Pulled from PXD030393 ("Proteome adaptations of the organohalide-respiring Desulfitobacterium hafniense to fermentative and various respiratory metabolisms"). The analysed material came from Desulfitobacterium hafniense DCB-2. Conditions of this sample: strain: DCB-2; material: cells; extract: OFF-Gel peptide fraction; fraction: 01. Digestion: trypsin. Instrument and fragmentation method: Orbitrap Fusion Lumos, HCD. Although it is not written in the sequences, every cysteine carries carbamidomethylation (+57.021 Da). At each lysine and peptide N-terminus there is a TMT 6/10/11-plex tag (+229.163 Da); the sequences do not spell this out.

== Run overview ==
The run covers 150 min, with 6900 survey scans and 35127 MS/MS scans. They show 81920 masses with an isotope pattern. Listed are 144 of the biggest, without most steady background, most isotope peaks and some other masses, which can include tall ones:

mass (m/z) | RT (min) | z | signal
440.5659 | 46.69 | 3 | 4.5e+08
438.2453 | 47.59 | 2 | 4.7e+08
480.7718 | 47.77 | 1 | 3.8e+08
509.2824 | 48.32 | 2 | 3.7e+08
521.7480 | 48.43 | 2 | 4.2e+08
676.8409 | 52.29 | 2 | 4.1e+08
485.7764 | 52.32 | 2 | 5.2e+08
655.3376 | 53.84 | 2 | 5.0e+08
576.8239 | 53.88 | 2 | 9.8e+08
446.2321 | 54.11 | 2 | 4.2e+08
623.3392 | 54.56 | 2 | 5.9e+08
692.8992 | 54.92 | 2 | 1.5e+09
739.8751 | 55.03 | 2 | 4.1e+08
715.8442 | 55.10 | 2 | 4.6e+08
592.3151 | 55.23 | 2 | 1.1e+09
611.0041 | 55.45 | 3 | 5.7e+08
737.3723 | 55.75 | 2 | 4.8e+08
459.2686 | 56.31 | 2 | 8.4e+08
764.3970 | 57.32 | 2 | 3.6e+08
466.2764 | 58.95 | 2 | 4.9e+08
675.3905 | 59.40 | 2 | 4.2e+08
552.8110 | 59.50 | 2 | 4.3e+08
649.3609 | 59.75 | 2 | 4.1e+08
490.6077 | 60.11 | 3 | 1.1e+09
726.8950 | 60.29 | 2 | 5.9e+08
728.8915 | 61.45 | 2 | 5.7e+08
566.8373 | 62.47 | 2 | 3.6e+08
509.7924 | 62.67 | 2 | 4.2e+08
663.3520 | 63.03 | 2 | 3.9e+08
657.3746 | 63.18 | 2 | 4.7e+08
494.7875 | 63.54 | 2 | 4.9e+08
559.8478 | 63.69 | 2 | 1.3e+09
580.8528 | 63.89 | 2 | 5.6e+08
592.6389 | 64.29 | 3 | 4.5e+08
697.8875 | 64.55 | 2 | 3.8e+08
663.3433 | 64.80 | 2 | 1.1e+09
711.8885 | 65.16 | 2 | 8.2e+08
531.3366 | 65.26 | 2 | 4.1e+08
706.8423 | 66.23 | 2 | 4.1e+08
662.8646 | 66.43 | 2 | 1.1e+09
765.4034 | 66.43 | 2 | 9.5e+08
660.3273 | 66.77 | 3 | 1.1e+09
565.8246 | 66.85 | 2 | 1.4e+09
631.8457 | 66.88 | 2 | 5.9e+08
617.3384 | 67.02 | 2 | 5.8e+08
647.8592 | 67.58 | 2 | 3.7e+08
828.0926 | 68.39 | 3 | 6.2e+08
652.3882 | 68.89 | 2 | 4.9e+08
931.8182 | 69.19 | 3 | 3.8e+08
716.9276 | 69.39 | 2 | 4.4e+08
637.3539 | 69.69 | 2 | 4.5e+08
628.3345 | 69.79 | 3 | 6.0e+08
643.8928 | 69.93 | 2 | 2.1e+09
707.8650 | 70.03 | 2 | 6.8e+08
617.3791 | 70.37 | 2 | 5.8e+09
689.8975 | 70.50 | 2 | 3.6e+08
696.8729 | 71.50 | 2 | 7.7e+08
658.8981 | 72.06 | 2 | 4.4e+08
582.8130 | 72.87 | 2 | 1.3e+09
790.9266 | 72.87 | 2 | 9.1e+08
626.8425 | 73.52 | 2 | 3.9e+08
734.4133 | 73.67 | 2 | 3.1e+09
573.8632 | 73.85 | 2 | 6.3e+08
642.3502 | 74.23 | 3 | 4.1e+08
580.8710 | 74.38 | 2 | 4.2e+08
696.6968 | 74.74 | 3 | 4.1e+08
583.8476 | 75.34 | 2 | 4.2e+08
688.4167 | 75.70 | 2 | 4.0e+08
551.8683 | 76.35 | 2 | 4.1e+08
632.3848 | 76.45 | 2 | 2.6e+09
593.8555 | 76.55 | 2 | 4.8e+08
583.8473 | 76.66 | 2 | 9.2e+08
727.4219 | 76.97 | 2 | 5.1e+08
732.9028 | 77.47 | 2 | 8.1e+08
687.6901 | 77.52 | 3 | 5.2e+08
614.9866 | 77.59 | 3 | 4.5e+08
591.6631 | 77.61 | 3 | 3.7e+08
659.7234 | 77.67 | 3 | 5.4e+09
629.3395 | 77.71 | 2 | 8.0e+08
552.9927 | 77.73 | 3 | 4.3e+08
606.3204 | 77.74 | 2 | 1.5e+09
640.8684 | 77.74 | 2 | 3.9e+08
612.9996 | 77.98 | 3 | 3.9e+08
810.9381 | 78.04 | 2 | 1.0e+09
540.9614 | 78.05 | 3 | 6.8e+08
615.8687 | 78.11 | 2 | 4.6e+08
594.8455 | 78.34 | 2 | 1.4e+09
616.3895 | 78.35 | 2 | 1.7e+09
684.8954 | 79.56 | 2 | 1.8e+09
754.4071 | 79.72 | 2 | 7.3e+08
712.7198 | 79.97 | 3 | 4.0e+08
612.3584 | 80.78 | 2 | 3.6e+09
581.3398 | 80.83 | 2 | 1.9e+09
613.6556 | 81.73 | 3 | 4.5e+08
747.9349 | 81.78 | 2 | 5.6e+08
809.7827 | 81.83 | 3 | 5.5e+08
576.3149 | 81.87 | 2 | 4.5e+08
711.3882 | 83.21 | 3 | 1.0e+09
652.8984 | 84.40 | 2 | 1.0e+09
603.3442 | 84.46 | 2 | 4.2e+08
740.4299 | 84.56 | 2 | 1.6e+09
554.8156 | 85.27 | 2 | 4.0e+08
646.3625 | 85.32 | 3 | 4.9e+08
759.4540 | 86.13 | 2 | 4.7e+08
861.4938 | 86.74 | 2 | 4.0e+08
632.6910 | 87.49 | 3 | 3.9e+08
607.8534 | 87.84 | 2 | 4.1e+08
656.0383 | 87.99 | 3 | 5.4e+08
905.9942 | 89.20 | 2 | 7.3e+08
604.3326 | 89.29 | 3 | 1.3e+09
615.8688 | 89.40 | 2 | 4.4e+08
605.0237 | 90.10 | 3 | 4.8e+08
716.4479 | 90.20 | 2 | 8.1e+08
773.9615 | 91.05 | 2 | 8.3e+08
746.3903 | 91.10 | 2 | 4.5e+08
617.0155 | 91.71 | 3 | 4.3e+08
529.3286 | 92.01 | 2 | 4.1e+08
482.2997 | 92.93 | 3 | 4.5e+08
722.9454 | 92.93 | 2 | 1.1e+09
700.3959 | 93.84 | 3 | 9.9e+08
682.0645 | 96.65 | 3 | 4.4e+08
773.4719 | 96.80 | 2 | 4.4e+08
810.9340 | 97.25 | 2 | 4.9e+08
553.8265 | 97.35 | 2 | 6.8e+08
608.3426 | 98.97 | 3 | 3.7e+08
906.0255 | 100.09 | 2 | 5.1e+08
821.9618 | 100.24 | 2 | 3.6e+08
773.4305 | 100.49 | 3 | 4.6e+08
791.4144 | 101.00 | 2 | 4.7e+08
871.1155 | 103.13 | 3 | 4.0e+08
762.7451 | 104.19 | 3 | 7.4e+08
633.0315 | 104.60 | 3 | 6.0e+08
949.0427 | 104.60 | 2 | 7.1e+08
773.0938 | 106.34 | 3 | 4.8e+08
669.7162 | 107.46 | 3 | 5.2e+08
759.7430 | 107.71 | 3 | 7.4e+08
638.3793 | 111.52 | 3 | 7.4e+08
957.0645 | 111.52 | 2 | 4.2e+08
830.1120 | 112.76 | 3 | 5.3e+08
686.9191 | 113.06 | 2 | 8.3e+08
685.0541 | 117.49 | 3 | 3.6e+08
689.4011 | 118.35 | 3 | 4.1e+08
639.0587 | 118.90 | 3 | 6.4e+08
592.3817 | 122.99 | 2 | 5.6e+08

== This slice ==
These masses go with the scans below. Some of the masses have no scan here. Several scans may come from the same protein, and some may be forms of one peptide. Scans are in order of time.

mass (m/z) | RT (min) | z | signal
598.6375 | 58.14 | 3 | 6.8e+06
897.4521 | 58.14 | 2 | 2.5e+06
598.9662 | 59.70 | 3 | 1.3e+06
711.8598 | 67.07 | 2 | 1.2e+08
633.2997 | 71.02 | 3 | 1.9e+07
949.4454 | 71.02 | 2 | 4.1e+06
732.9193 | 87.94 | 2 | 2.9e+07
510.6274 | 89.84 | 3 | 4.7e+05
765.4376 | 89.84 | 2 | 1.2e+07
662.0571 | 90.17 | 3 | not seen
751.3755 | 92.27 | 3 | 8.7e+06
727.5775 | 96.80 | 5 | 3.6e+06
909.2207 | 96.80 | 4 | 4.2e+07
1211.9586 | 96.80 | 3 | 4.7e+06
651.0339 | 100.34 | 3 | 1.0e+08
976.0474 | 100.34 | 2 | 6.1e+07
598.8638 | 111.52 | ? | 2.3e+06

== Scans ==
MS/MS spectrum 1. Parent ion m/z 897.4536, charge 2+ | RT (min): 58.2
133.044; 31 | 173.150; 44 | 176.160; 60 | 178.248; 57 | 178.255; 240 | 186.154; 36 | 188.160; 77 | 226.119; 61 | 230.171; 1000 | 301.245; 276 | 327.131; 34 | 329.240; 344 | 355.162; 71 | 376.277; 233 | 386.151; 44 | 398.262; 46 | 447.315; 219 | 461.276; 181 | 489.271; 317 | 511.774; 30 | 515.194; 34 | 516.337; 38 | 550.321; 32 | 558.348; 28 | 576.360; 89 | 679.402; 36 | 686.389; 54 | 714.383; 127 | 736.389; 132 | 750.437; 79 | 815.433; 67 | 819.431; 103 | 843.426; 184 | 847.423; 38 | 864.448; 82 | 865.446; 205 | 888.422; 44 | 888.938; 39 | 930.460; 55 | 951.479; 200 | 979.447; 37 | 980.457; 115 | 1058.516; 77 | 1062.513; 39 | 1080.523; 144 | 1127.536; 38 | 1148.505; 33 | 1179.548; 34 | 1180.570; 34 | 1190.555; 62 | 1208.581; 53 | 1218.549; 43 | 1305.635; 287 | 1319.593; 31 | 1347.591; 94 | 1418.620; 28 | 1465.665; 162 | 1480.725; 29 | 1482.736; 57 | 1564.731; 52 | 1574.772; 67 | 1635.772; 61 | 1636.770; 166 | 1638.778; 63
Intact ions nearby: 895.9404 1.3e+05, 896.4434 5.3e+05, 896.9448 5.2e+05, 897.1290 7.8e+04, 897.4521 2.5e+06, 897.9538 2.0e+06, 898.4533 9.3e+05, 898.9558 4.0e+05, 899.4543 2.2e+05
Candidate: VCPQESQCEAK (high, 99%)
Assignments:
- whole tag, 230.17
- b1, 329.24
- b2, 489.27
- y9, 1305.64
- a1, 301.25
- y1, 376.28
- y2, 447.32
- y6, 951.48
- b5, 843.43
- a2, 461.28
- y10, 1465.67
- y7, 1080.52
- y4, 736.39
- b4, 714.38
- b9, 1347.59
- y3, 576.36
- y5, 864.45
- b7, 1058.52
- PQE internal, 355.16
- a5, 815.43
- a8, 1190.56
- PQ internal, 226.12
- b6, 930.46
- a4, 686.39
- y8, 1208.58
- CPQ internal, 386.15
- b8, 1218.55
- y7-H2O, 1062.51
- precursor-NH3++, 888.94
- y5-NH3, 847.42
- CPQE internal, 515.19
- imm C(cam), 133.04
- a9, 1319.59
- b10, 1418.62
- y3-H2O, 558.35

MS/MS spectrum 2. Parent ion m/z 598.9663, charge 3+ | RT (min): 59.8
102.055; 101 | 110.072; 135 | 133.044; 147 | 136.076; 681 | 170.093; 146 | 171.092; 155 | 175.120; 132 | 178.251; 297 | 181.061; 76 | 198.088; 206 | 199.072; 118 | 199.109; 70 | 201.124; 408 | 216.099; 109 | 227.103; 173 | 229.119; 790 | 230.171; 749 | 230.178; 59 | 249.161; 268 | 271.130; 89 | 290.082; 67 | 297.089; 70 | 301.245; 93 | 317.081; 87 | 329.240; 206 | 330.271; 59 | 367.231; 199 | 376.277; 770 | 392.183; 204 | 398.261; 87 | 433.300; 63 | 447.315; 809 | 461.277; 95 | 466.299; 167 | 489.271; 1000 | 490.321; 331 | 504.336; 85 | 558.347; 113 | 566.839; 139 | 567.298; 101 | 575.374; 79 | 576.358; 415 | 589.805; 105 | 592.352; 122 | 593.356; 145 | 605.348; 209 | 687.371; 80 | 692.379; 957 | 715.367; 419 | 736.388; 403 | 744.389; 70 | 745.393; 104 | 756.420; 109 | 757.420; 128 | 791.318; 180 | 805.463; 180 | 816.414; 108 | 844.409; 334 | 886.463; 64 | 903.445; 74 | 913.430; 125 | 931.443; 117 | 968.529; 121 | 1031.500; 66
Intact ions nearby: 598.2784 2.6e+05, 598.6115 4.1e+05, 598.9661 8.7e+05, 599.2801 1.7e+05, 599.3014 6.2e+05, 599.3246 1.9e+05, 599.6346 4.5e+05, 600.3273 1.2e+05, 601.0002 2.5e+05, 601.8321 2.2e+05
Relative to scan 1, this peptide measures about 0.98 Da heavier. Recurring here: that scan's b1, b2, y1, y2, y3 and y4. Moved by the same mass: that scan's b4 to 715.37, b5 to 844.41, b6 to 931.44.
Candidate: VCPQ[+0.9840]ESQCEAK (high, 98%)
Assignments:
- b2, 489.27
- y2, 447.32
- y1, 376.28
- whole tag, 230.17
- b4, 715.37
- y3, 576.36
- y4, 736.39
- b5, 844.41
- b1, 329.24
- imm C(cam), 133.04
- b6-H2O, 913.43
- b6, 931.44
- y3-H2O, 558.35
- a5, 816.41
- imm E, 102.06
- a2, 461.28
- a1, 301.25
- a4, 687.37
- a6, 903.45

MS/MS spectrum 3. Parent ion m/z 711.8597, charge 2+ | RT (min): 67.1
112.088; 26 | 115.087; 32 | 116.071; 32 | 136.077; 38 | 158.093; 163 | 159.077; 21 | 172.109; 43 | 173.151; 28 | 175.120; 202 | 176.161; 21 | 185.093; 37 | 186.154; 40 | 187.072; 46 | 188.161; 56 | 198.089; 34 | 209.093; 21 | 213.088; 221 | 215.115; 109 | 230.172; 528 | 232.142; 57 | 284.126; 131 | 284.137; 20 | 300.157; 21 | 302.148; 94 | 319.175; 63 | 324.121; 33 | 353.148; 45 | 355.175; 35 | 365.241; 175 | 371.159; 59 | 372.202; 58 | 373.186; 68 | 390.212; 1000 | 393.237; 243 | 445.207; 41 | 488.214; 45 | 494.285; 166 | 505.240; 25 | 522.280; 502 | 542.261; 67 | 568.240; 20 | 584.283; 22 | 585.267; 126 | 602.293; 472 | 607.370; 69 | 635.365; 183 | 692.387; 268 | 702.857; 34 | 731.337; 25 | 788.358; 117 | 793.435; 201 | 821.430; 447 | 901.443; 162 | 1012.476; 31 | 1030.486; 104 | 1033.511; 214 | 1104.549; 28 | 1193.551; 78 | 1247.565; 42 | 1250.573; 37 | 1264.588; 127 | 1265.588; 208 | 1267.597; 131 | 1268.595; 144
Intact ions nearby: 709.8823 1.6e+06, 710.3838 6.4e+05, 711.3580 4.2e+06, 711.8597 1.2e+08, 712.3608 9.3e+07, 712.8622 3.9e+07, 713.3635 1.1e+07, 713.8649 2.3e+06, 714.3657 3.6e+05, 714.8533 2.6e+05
Candidate: YELGEPDASGR (high, 99%)
Assignments:
- y4, 390.21
- whole tag, 230.17
- b2, 522.28
- y6, 602.29
- b5, 821.43
- b4, 692.39
- b1, 393.24
- PD internal, 213.09
- b7, 1033.51
- y1, 175.12
- a5, 793.44
- b3, 635.37
- a1, 365.24
- a2, 494.29
- y1-NH3, 158.09
- y9, 901.44
- GEP internal, 284.13
- y6-NH3, 585.27
- y8, 788.36
- y2-NH3, 215.12
- y10, 1030.49
- y3-NH3, 302.15
- a3, 607.37
- y4-NH3, 373.19
- y3, 319.18
- PDAS internal, 371.16
- y4-H2O, 372.20
- y2, 232.14
- GE internal, 187.07
- y5-NH3, 488.21
- imm Y, 136.08
- PD-CO internal, 185.09
- precursor-H2O++, 702.86
- y10-H2O, 1012.48
- b8, 1104.55
- imm R-NH3, 112.09
- y7, 731.34
- y5, 505.24
- y6-H2O, 584.28
- AS internal, 159.08
- ELG internal, 300.16

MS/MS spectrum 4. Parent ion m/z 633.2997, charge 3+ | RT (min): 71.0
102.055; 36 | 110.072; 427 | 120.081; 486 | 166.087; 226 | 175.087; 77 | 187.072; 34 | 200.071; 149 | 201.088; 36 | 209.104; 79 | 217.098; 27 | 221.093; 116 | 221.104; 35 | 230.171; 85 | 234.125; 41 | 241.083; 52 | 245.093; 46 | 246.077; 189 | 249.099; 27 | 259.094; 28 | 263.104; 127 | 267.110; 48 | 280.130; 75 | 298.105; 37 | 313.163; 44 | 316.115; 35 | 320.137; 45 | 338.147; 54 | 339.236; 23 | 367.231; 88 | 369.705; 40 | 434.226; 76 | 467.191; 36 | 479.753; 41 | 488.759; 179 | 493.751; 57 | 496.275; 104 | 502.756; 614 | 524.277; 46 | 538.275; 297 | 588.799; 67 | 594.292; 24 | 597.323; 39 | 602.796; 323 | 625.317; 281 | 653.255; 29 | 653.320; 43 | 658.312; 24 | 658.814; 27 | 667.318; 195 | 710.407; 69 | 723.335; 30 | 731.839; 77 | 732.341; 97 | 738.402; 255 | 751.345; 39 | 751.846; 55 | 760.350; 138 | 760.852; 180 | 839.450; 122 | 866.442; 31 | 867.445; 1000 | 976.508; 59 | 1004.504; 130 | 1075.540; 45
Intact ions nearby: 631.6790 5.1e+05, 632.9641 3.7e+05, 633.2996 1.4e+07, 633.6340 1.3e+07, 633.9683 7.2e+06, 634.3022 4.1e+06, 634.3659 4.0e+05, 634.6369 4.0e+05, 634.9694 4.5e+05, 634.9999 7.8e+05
Candidate: HEELEHAEEEGVNF (high, 99%)
Assignments:
- b5, 867.45
- b6++, 502.76
- imm F, 120.08
- imm H, 110.07
- b8++, 602.80
- b7++, 538.28
- b3, 625.32
- b4, 738.40
- y1, 166.09
- b9++, 667.32
- b11++ isotope, 760.85
- b11++, 760.35
- b6, 1004.50
- y2-NH3, 263.10
- a5, 839.45
- b2, 496.28
- b10++ isotope, 732.34
- b1, 367.23
- whole tag, 230.17
- HA internal, 209.10
- b10++, 731.84
- b5++, 434.23
- y2, 280.13
- a4, 710.41
- a6, 976.51
- b6-H2O++, 493.75
- b11-H2O++ isotope, 751.85
- EHA internal, 338.15
- EE-H2O internal, 241.08
- EH internal, 267.11
- EHA-H2O internal, 320.14
- b7, 1075.54
- b3++, 313.16
- b4++, 369.71
- b11-H2O++, 751.35
- a3, 597.32
- EEG-H2O internal, 298.11
- AE internal, 201.09
- imm E, 102.06
- EHAE internal, 467.19
- EEG internal, 316.12
- EG internal, 187.07
- EE internal, 259.09
- EH-H2O internal, 249.10
- b9-H2O++ isotope, 658.81
- b9-H2O++, 658.31
- a1, 339.24

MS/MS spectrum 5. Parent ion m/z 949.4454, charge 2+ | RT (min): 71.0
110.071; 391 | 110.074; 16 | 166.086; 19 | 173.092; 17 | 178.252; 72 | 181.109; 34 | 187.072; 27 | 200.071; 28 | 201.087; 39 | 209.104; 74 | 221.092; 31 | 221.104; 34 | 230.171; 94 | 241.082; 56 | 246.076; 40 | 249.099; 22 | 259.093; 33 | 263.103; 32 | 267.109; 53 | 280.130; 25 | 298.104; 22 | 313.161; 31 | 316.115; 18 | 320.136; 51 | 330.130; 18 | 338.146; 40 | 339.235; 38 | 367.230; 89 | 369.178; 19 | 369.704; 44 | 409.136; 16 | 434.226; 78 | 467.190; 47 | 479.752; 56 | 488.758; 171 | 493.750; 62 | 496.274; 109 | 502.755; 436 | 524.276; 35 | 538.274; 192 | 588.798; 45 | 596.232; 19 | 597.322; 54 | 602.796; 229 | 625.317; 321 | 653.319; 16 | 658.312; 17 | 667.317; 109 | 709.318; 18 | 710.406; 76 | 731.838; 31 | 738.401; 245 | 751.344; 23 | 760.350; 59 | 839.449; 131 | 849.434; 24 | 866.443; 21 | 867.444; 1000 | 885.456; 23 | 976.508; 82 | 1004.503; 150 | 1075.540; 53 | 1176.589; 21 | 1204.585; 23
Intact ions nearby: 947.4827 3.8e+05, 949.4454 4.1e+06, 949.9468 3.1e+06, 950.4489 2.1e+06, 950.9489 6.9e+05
The same neutral mass as scan 4, at another charge and at about the same time. Shared peaks include scan 4's b7, b7++, b8++, b9++, b10++, b11++, y1 and y2.
Candidate: HEELEHAEEEGVNF (high, 99%)
Assignments:
- b5, 867.44
- imm H, 110.07
- b3, 625.32
- b4, 738.40
- b8++, 602.80
- b7++, 538.27
- b6, 1004.50
- a5, 839.45
- b9++, 667.32
- b2, 496.27
- whole tag, 230.17
- b1, 367.23
- a6, 976.51
- a4, 710.41
- HA internal, 209.10
- b11++, 760.35
- EE-H2O internal, 241.08
- a3, 597.32
- EH internal, 267.11
- b7, 1075.54
- EHA-H2O internal, 320.14
- EHAE internal, 467.19
- EHA internal, 338.15
- AE internal, 201.09
- a1, 339.24
- HA-CO internal, 181.11
- EE internal, 259.09
- y2-NH3, 263.10
- b10++, 731.84
- EG internal, 187.07
- y2, 280.13
- b5-H2O, 849.43
- b8, 1204.59
- b11-H2O++, 751.34
- EEG-H2O internal, 298.10
- EH-H2O internal, 249.10
- a8, 1176.59
- y1, 166.09
- AEE internal, 330.13
- EEG internal, 316.12
- AE-CO internal, 173.09
- b9-H2O++, 658.31

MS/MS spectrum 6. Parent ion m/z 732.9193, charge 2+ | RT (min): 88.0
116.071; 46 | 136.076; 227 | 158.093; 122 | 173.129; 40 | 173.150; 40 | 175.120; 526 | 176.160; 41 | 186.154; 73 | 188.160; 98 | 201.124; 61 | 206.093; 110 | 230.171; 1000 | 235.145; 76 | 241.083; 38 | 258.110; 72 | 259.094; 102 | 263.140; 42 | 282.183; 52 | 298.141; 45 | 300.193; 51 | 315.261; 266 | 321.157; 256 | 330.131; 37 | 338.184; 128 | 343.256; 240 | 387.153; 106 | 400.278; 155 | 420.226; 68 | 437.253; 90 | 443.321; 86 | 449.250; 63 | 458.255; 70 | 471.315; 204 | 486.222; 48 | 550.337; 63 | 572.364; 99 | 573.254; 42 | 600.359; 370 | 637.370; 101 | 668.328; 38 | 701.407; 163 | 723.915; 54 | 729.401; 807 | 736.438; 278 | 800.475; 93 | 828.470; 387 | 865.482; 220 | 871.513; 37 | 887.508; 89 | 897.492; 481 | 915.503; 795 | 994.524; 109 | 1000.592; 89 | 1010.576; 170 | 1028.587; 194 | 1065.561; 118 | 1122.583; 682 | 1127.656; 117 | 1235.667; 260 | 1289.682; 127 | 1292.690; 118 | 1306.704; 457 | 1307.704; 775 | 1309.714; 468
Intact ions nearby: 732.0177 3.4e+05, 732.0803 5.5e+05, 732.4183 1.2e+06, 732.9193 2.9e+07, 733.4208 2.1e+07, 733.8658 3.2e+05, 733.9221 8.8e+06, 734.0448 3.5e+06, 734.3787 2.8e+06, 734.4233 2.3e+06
Candidate: LGAEEVSIVYR (high, 99%)
Assignments:
- whole tag, 230.17
- b5, 729.40
- b7, 915.50
- y10, 1122.58
- y1, 175.12
- b7-H2O, 897.49
- b6, 828.47
- b4, 600.36
- y6, 736.44
- a1, 315.26
- y2-NH3, 321.16
- b1, 343.26
- imm Y, 136.08
- y7, 865.48
- b3, 471.32
- b8, 1028.59
- b8-H2O, 1010.58
- a5, 701.41
- b2, 400.28
- y2, 338.18
- y1-NH3, 158.09
- y9, 1065.56
- b9, 1127.66
- y8, 994.52
- GAEE internal, 387.15
- EE internal, 259.09
- y5, 637.37
- a4, 572.36
- a6, 800.48
- y3, 437.25
- a7, 887.51
- a8, 1000.59
- a3, 443.32
- VY-CO internal, 235.15
- GAE internal, 258.11
- y3-NH3, 420.23
- y4, 550.34
- SI internal, 201.12
- precursor-H2O++, 723.92
- VSI-H2O internal, 282.18
- VSI internal, 300.19
- VY internal, 263.14
- SI-CO internal, 173.13
- EE-H2O internal, 241.08
- AEE internal, 330.13

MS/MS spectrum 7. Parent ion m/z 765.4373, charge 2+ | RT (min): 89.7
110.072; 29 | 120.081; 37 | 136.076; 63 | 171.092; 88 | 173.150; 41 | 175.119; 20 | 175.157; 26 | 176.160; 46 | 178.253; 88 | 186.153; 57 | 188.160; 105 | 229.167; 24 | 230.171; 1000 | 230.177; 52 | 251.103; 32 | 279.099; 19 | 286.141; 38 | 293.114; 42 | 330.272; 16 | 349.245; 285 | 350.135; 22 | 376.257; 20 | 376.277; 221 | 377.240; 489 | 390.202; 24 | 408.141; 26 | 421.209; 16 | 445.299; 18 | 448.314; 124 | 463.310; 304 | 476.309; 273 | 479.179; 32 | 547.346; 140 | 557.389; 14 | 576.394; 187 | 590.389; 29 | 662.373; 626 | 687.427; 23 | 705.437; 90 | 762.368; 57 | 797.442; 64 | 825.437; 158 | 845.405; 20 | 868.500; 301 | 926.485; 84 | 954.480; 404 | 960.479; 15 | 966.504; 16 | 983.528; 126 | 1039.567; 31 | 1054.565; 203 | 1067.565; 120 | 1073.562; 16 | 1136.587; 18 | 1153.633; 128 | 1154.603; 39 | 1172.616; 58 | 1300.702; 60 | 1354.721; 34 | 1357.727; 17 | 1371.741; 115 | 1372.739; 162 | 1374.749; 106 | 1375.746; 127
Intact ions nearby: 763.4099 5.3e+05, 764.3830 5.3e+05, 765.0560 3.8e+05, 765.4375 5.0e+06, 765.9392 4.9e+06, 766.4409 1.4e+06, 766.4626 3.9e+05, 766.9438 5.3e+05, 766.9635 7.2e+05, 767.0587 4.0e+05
Candidate: FVADYEISK (high, 99%)
Assignments:
- whole tag, 230.17
- b4, 662.37
- b1, 377.24
- b6, 954.48
- y2, 463.31
- y5, 868.50
- a1, 349.25
- b2, 476.31
- y1, 376.28
- y7, 1054.57
- y3, 576.39
- b5, 825.44
- b3, 547.35
- y8, 1153.63
- y6, 983.53
- a2, 448.31
- b7, 1067.57
- y4, 705.44
- a6, 926.49
- a5, 797.44
- imm Y, 136.08
- YE internal, 293.11
- b8, 1154.60
- VAD internal, 286.14
- imm F, 120.08
- ADYE internal, 479.18
- DY-CO internal, 251.10
- a7, 1039.57
- DYE internal, 408.14
- y4-H2O, 687.43
- ADY internal, 350.14
- DY internal, 279.10
- b8-H2O, 1136.59
- y2-H2O, 445.30
- y6-NH3, 966.50

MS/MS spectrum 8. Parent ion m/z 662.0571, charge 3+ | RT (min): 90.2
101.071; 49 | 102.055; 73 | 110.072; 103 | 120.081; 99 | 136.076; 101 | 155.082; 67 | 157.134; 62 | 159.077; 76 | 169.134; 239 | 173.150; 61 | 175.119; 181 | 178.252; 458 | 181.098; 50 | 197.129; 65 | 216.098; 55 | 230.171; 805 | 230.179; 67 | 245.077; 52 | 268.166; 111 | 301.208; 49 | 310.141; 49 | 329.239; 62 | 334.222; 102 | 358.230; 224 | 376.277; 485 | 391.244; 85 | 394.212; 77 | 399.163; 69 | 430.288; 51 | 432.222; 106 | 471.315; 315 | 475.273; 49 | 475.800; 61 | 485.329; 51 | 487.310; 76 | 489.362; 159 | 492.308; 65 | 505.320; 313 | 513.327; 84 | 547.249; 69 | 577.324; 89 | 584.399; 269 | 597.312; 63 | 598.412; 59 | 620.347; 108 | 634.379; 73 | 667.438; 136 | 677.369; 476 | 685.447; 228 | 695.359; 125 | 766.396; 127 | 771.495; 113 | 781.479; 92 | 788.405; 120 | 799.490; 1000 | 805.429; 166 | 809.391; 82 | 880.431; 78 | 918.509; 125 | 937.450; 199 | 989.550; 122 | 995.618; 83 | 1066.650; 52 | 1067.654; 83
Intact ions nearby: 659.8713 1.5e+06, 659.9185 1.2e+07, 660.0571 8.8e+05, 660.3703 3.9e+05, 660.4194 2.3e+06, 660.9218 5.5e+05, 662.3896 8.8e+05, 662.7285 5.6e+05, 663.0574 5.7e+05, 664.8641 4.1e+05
Candidate: QLLTNPVAIQGDEK (high, 99%)
Assignments:
- b5, 799.49
- whole tag, 230.17
- y1, 376.28
- y4, 677.37
- b2, 471.32
- y2, 505.32
- b3, 584.40
- PV-CO internal, 169.13
- b4, 685.45
- b1, 358.23
- y5, 805.43
- b4-H2O, 667.44
- y6, 918.51
- y7, 989.55
- y5-NH3, 788.41
- a5, 771.50
- PVA internal, 268.17
- y3, 620.35
- b5-H2O, 781.48
- b7, 995.62
- y5-H2O++, 394.21
- y2-H2O, 487.31
- imm E, 102.06
- PV internal, 197.13
- TN internal, 216.10
- b8, 1066.65
- DE internal, 245.08
- imm Q, 101.07

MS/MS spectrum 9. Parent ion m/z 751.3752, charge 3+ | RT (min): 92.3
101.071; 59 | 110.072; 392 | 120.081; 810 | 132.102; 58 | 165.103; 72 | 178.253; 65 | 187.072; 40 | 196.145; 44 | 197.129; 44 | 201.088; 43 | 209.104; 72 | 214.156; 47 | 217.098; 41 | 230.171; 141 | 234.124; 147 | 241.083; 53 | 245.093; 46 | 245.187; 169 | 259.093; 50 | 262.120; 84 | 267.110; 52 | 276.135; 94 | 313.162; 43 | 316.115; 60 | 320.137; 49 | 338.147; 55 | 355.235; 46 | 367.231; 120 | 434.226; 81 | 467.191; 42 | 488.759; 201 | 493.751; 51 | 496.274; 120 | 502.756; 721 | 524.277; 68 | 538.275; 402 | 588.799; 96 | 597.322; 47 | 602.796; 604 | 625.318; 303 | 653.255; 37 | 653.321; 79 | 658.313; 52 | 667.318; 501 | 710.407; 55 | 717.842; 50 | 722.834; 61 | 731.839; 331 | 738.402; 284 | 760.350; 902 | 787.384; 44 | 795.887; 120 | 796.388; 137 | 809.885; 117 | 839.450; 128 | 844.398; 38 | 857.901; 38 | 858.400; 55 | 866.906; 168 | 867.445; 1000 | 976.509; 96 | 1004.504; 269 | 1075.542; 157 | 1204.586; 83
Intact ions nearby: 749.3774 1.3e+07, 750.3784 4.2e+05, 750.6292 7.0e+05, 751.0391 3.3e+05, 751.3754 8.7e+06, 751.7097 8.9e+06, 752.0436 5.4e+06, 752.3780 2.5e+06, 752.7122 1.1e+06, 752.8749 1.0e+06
Relative to scan 4, this peptide measures about 354.23 Da heavier. Shared peaks include scan 4's b6, b6++, b7, b7++, b8++, b9++, b10++ and b11++.
Candidate: HEELEHAEEEGVNFQLL (high, 99%)
Assignments:
- b5, 867.45
- b11++, 760.35
- imm F, 120.08
- b6++, 502.76
- b8++, 602.80
- b9++, 667.32
- b7++, 538.28
- imm H, 110.07
- b10++, 731.84
- b3, 625.32
- b4, 738.40
- b6, 1004.50
- y2, 245.19
- b13++, 866.91
- b7, 1075.54
- NF-CO internal, 234.12
- whole tag, 230.17
- a5, 839.45
- b1, 367.23
- b2, 496.27
- b12++, 809.89
- a6, 976.51
- FQ internal, 276.14
- NF internal, 262.12
- b8, 1204.59
- b5++, 434.23
- HA internal, 209.10
- b10-H2O++, 722.83
- EEG internal, 316.12
- imm Q, 101.07
- y1, 132.10
- b13-NH3++, 858.40
- a4, 710.41
- EHA internal, 338.15
- EE-H2O internal, 241.08
- b9-H2O++, 658.31
- EH internal, 267.11
- b6-H2O++, 493.75
- EE internal, 259.09
- EHA-H2O internal, 320.14
- a3, 597.32
- y3-H2O, 355.24
- b3++, 313.16
- AE internal, 201.09
- EHAE internal, 467.19
- EG internal, 187.07
- b13-H2O++, 857.90

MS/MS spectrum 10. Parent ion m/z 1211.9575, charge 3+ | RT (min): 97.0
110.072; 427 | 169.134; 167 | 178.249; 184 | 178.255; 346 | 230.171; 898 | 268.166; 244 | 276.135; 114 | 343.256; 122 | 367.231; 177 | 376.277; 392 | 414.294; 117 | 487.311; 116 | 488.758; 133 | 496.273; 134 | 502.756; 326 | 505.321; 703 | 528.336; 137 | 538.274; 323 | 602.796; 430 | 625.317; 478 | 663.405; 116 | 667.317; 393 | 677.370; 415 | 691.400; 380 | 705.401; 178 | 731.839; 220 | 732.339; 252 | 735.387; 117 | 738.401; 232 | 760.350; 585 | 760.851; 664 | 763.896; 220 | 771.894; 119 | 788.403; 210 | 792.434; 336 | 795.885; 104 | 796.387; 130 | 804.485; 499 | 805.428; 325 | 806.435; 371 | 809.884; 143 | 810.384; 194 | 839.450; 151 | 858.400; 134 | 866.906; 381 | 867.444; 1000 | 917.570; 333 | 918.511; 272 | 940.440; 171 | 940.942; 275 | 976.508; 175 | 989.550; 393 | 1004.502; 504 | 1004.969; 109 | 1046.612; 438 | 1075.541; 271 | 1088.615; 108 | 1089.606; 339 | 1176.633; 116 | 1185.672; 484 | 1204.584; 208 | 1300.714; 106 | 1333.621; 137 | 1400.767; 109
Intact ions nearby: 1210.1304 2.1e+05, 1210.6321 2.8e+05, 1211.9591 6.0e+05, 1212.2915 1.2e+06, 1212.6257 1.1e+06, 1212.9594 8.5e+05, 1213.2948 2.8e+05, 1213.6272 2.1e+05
Relative to scan 9, this peptide measures about 1381.75 Da heavier. Shared peaks include scan 9's b7++, b8, b8++, b9++, b10++, b11++, b12++ and b13++.
Candidate: HEELEHAEEEGVNFQLLTNPVAIQGDEK (high, 99%)
Assignments:
- b5, 867.44
- whole tag, 230.17
- y2, 505.32
- b11++ isotope, 760.85
- b11++, 760.35
- b6, 1004.50
- y9, 1185.67
- b3, 625.32
- b8++, 602.80
- imm H, 110.07
- y4, 677.37
- y7, 989.55
- b9++, 667.32
- y1, 376.28
- b13++, 866.91
- b6++, 502.76
- y5, 805.43
- b7++, 538.27
- b14++ isotope, 940.94
- y6, 918.51
- b7, 1075.54
- b10++ isotope, 732.34
- PVA internal, 268.17
- b4, 738.40
- b10++, 731.84
- y5-NH3, 788.40
- b8, 1204.58
- b12++ isotope, 810.38
- b1, 367.23
- a6, 976.51
- b14++, 940.44
- a5, 839.45
- b12++, 809.88
- b9, 1333.62
- b13-NH3++, 858.40
- b2, 496.27
- y2-H2O, 487.31
- FQ internal, 276.14
- y11, 1400.77
- y8, 1088.62

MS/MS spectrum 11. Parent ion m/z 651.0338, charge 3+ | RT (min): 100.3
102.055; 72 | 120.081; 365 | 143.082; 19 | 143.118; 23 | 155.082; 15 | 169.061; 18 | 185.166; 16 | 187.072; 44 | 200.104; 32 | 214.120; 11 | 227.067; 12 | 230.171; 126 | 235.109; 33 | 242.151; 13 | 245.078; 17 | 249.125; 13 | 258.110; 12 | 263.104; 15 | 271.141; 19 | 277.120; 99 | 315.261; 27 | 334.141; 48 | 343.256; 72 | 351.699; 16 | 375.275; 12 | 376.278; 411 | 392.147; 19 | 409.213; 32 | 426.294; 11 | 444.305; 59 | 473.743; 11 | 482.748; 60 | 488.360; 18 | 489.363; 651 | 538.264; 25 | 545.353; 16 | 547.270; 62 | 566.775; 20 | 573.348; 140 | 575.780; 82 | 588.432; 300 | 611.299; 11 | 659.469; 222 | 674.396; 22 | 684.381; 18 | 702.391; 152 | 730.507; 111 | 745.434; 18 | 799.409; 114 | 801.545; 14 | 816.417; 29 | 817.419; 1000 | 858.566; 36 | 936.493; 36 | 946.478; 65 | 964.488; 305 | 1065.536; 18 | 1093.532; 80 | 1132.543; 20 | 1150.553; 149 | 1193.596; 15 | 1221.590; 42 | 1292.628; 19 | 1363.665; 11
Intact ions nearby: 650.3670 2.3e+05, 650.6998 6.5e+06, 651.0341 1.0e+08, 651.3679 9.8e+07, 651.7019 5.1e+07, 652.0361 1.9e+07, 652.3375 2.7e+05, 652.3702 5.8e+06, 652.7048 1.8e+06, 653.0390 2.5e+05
Candidate: ITEEDFEGAAAVIK (high, 99%)
Assignments:
- b5, 817.42
- y2, 489.36
- y1, 376.28
- imm F, 120.08
- b6, 964.49
- y3, 588.43
- y4, 659.47
- b4, 702.39
- b8, 1150.55
- b3, 573.35
- whole tag, 230.17
- b5-H2O, 799.41
- y5, 730.51
- FE internal, 277.12
- b7, 1093.53
- imm E, 102.06
- b1, 343.26
- b6-H2O, 946.48
- b2, 444.31
- FEG internal, 334.14
- EG internal, 187.07
- b9, 1221.59
- y7, 858.57
- a6, 936.49
- DF-CO internal, 235.11
- GAA internal, 200.10
- a1, 315.26
- a4, 674.40
- b8-H2O, 1132.54
- GAAA internal, 271.14
- b10, 1292.63
- AA internal, 143.08
- EDF internal, 392.15
- EG-H2O internal, 169.06
- a7, 1065.54
- b4-H2O, 684.38
- ED internal, 245.08
- a3, 545.35
- a9, 1193.60
- DF internal, 263.10
- y6, 801.55
- FE-CO internal, 249.13
- AAV internal, 242.15
- EGA internal, 258.11
- ED-H2O internal, 227.07
- b11, 1363.67
- b2-H2O, 426.29
- AAA internal, 214.12

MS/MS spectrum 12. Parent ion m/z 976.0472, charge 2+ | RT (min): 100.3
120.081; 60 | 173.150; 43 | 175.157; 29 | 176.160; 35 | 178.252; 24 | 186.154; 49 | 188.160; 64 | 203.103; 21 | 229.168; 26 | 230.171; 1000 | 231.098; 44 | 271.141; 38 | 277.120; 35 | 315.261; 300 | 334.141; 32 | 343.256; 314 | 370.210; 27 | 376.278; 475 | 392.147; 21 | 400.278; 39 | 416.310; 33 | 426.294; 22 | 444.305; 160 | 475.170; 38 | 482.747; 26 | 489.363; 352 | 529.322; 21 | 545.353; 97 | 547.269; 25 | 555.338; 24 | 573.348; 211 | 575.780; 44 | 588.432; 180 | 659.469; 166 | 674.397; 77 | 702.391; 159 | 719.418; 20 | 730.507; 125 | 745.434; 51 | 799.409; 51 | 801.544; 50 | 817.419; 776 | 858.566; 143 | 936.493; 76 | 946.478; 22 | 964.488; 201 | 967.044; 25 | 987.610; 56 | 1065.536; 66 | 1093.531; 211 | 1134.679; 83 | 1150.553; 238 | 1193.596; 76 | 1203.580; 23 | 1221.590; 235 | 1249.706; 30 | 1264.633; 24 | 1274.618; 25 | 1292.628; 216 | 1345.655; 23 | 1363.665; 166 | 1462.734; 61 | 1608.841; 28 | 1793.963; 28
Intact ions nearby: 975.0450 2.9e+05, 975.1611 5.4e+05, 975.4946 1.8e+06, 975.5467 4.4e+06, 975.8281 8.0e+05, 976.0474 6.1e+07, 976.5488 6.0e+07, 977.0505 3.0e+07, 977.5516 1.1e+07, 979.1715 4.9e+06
Same neutral mass as scan 11, at another charge and at about the same time. Shared peaks include that scan's b11, y1, y2, y3, y4, y5, y6 and y7.
Candidate: ITEEDFEGAAAVIK (high, 99%)
Assignments:
- whole tag, 230.17
- b5, 817.42
- y1, 376.28
- y2, 489.36
- b1, 343.26
- a1, 315.26
- b8, 1150.55
- b9, 1221.59
- b10, 1292.63
- b7, 1093.53
- b3, 573.35
- b6, 964.49
- y3, 588.43
- b11, 1363.67
- y4, 659.47
- b2, 444.31
- b4, 702.39
- y7, 858.57
- y5, 730.51
- a3, 545.35
- y9, 1134.68
- a4, 674.40
- a6, 936.49
- a9, 1193.60
- a7, 1065.54
- b12, 1462.73
- imm F, 120.08
- y8, 987.61
- b5-H2O, 799.41
- y6, 801.54
- TE internal, 231.10
- TEED internal, 475.17
- GAAA internal, 271.14
- FE internal, 277.12
- a2, 416.31
- FEG internal, 334.14
- y10, 1249.71
- y13, 1608.84
- b10-H2O, 1274.62
- precursor-H2O++, 967.04
- b3-H2O, 555.34
- a10, 1264.63
- b9-H2O, 1203.58
- b11-H2O, 1345.66
- b6-H2O, 946.48
- b2-H2O, 426.29
- EDF internal, 392.15
- TE-CO internal, 203.10

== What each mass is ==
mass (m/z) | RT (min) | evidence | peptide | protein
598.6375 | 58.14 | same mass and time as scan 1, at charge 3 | VCPQESQCEAK | Glutamate synthase (NADPH), homotetrameric (B8FQ58)
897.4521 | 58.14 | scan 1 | VCPQESQCEAK | Glutamate synthase (NADPH), homotetrameric (B8FQ58)
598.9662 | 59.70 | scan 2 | VCPQ[+0.9840]ESQCEAK | Glutamate synthase (NADPH), homotetrameric (B8FQ58)
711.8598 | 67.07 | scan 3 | YELGEPDASGR | Glutamate synthase (NADPH), homotetrameric (B8FQ58)
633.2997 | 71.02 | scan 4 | HEELEHAEEEGVNF | Glutamate synthase (NADPH), homotetrameric (B8FQ58)
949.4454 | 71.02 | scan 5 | HEELEHAEEEGVNF | Glutamate synthase (NADPH), homotetrameric (B8FQ58)
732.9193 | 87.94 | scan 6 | LGAEEVSIVYR | Glutamate synthase (NADPH), homotetrameric (B8FQ58)
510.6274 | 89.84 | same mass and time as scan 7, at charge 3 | FVADYEISK | Glutamate synthase (NADPH), homotetrameric (B8FQ58)
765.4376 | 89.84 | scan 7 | FVADYEISK | Glutamate synthase (NADPH), homotetrameric (B8FQ58)
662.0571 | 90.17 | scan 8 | QLLTNPVAIQGDEK | Glutamate synthase (NADPH), homotetrameric (B8FQ58)
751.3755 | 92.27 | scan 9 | HEELEHAEEEGVNFQLL | Glutamate synthase (NADPH), homotetrameric (B8FQ58)
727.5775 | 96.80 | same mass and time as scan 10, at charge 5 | HEELEHAEEEGVNFQLLTNPVAIQGDEK | Glutamate synthase (NADPH), homotetrameric (B8FQ58)
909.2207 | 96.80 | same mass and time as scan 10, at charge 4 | HEELEHAEEEGVNFQLLTNPVAIQGDEK | Glutamate synthase (NADPH), homotetrameric (B8FQ58)
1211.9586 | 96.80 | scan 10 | HEELEHAEEEGVNFQLLTNPVAIQGDEK | Glutamate synthase (NADPH), homotetrameric (B8FQ58)
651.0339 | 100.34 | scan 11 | ITEEDFEGAAAVIK | Glutamate synthase (NADPH), homotetrameric (B8FQ58)
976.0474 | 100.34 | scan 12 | ITEEDFEGAAAVIK | Glutamate synthase (NADPH), homotetrameric (B8FQ58)
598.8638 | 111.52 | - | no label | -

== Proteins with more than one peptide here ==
- Scans 1, 2, 3, 4, 5, 6, 7, 8, 9, 10, 11 and 12: 9 peptides of Glutamate synthase (NADPH), homotetrameric (Dhaf_3501, B8FQ58). These scans cover residues 66-79, 91-101, 119-127, 301-311, 321-348 and 359-369 of its 463 residues.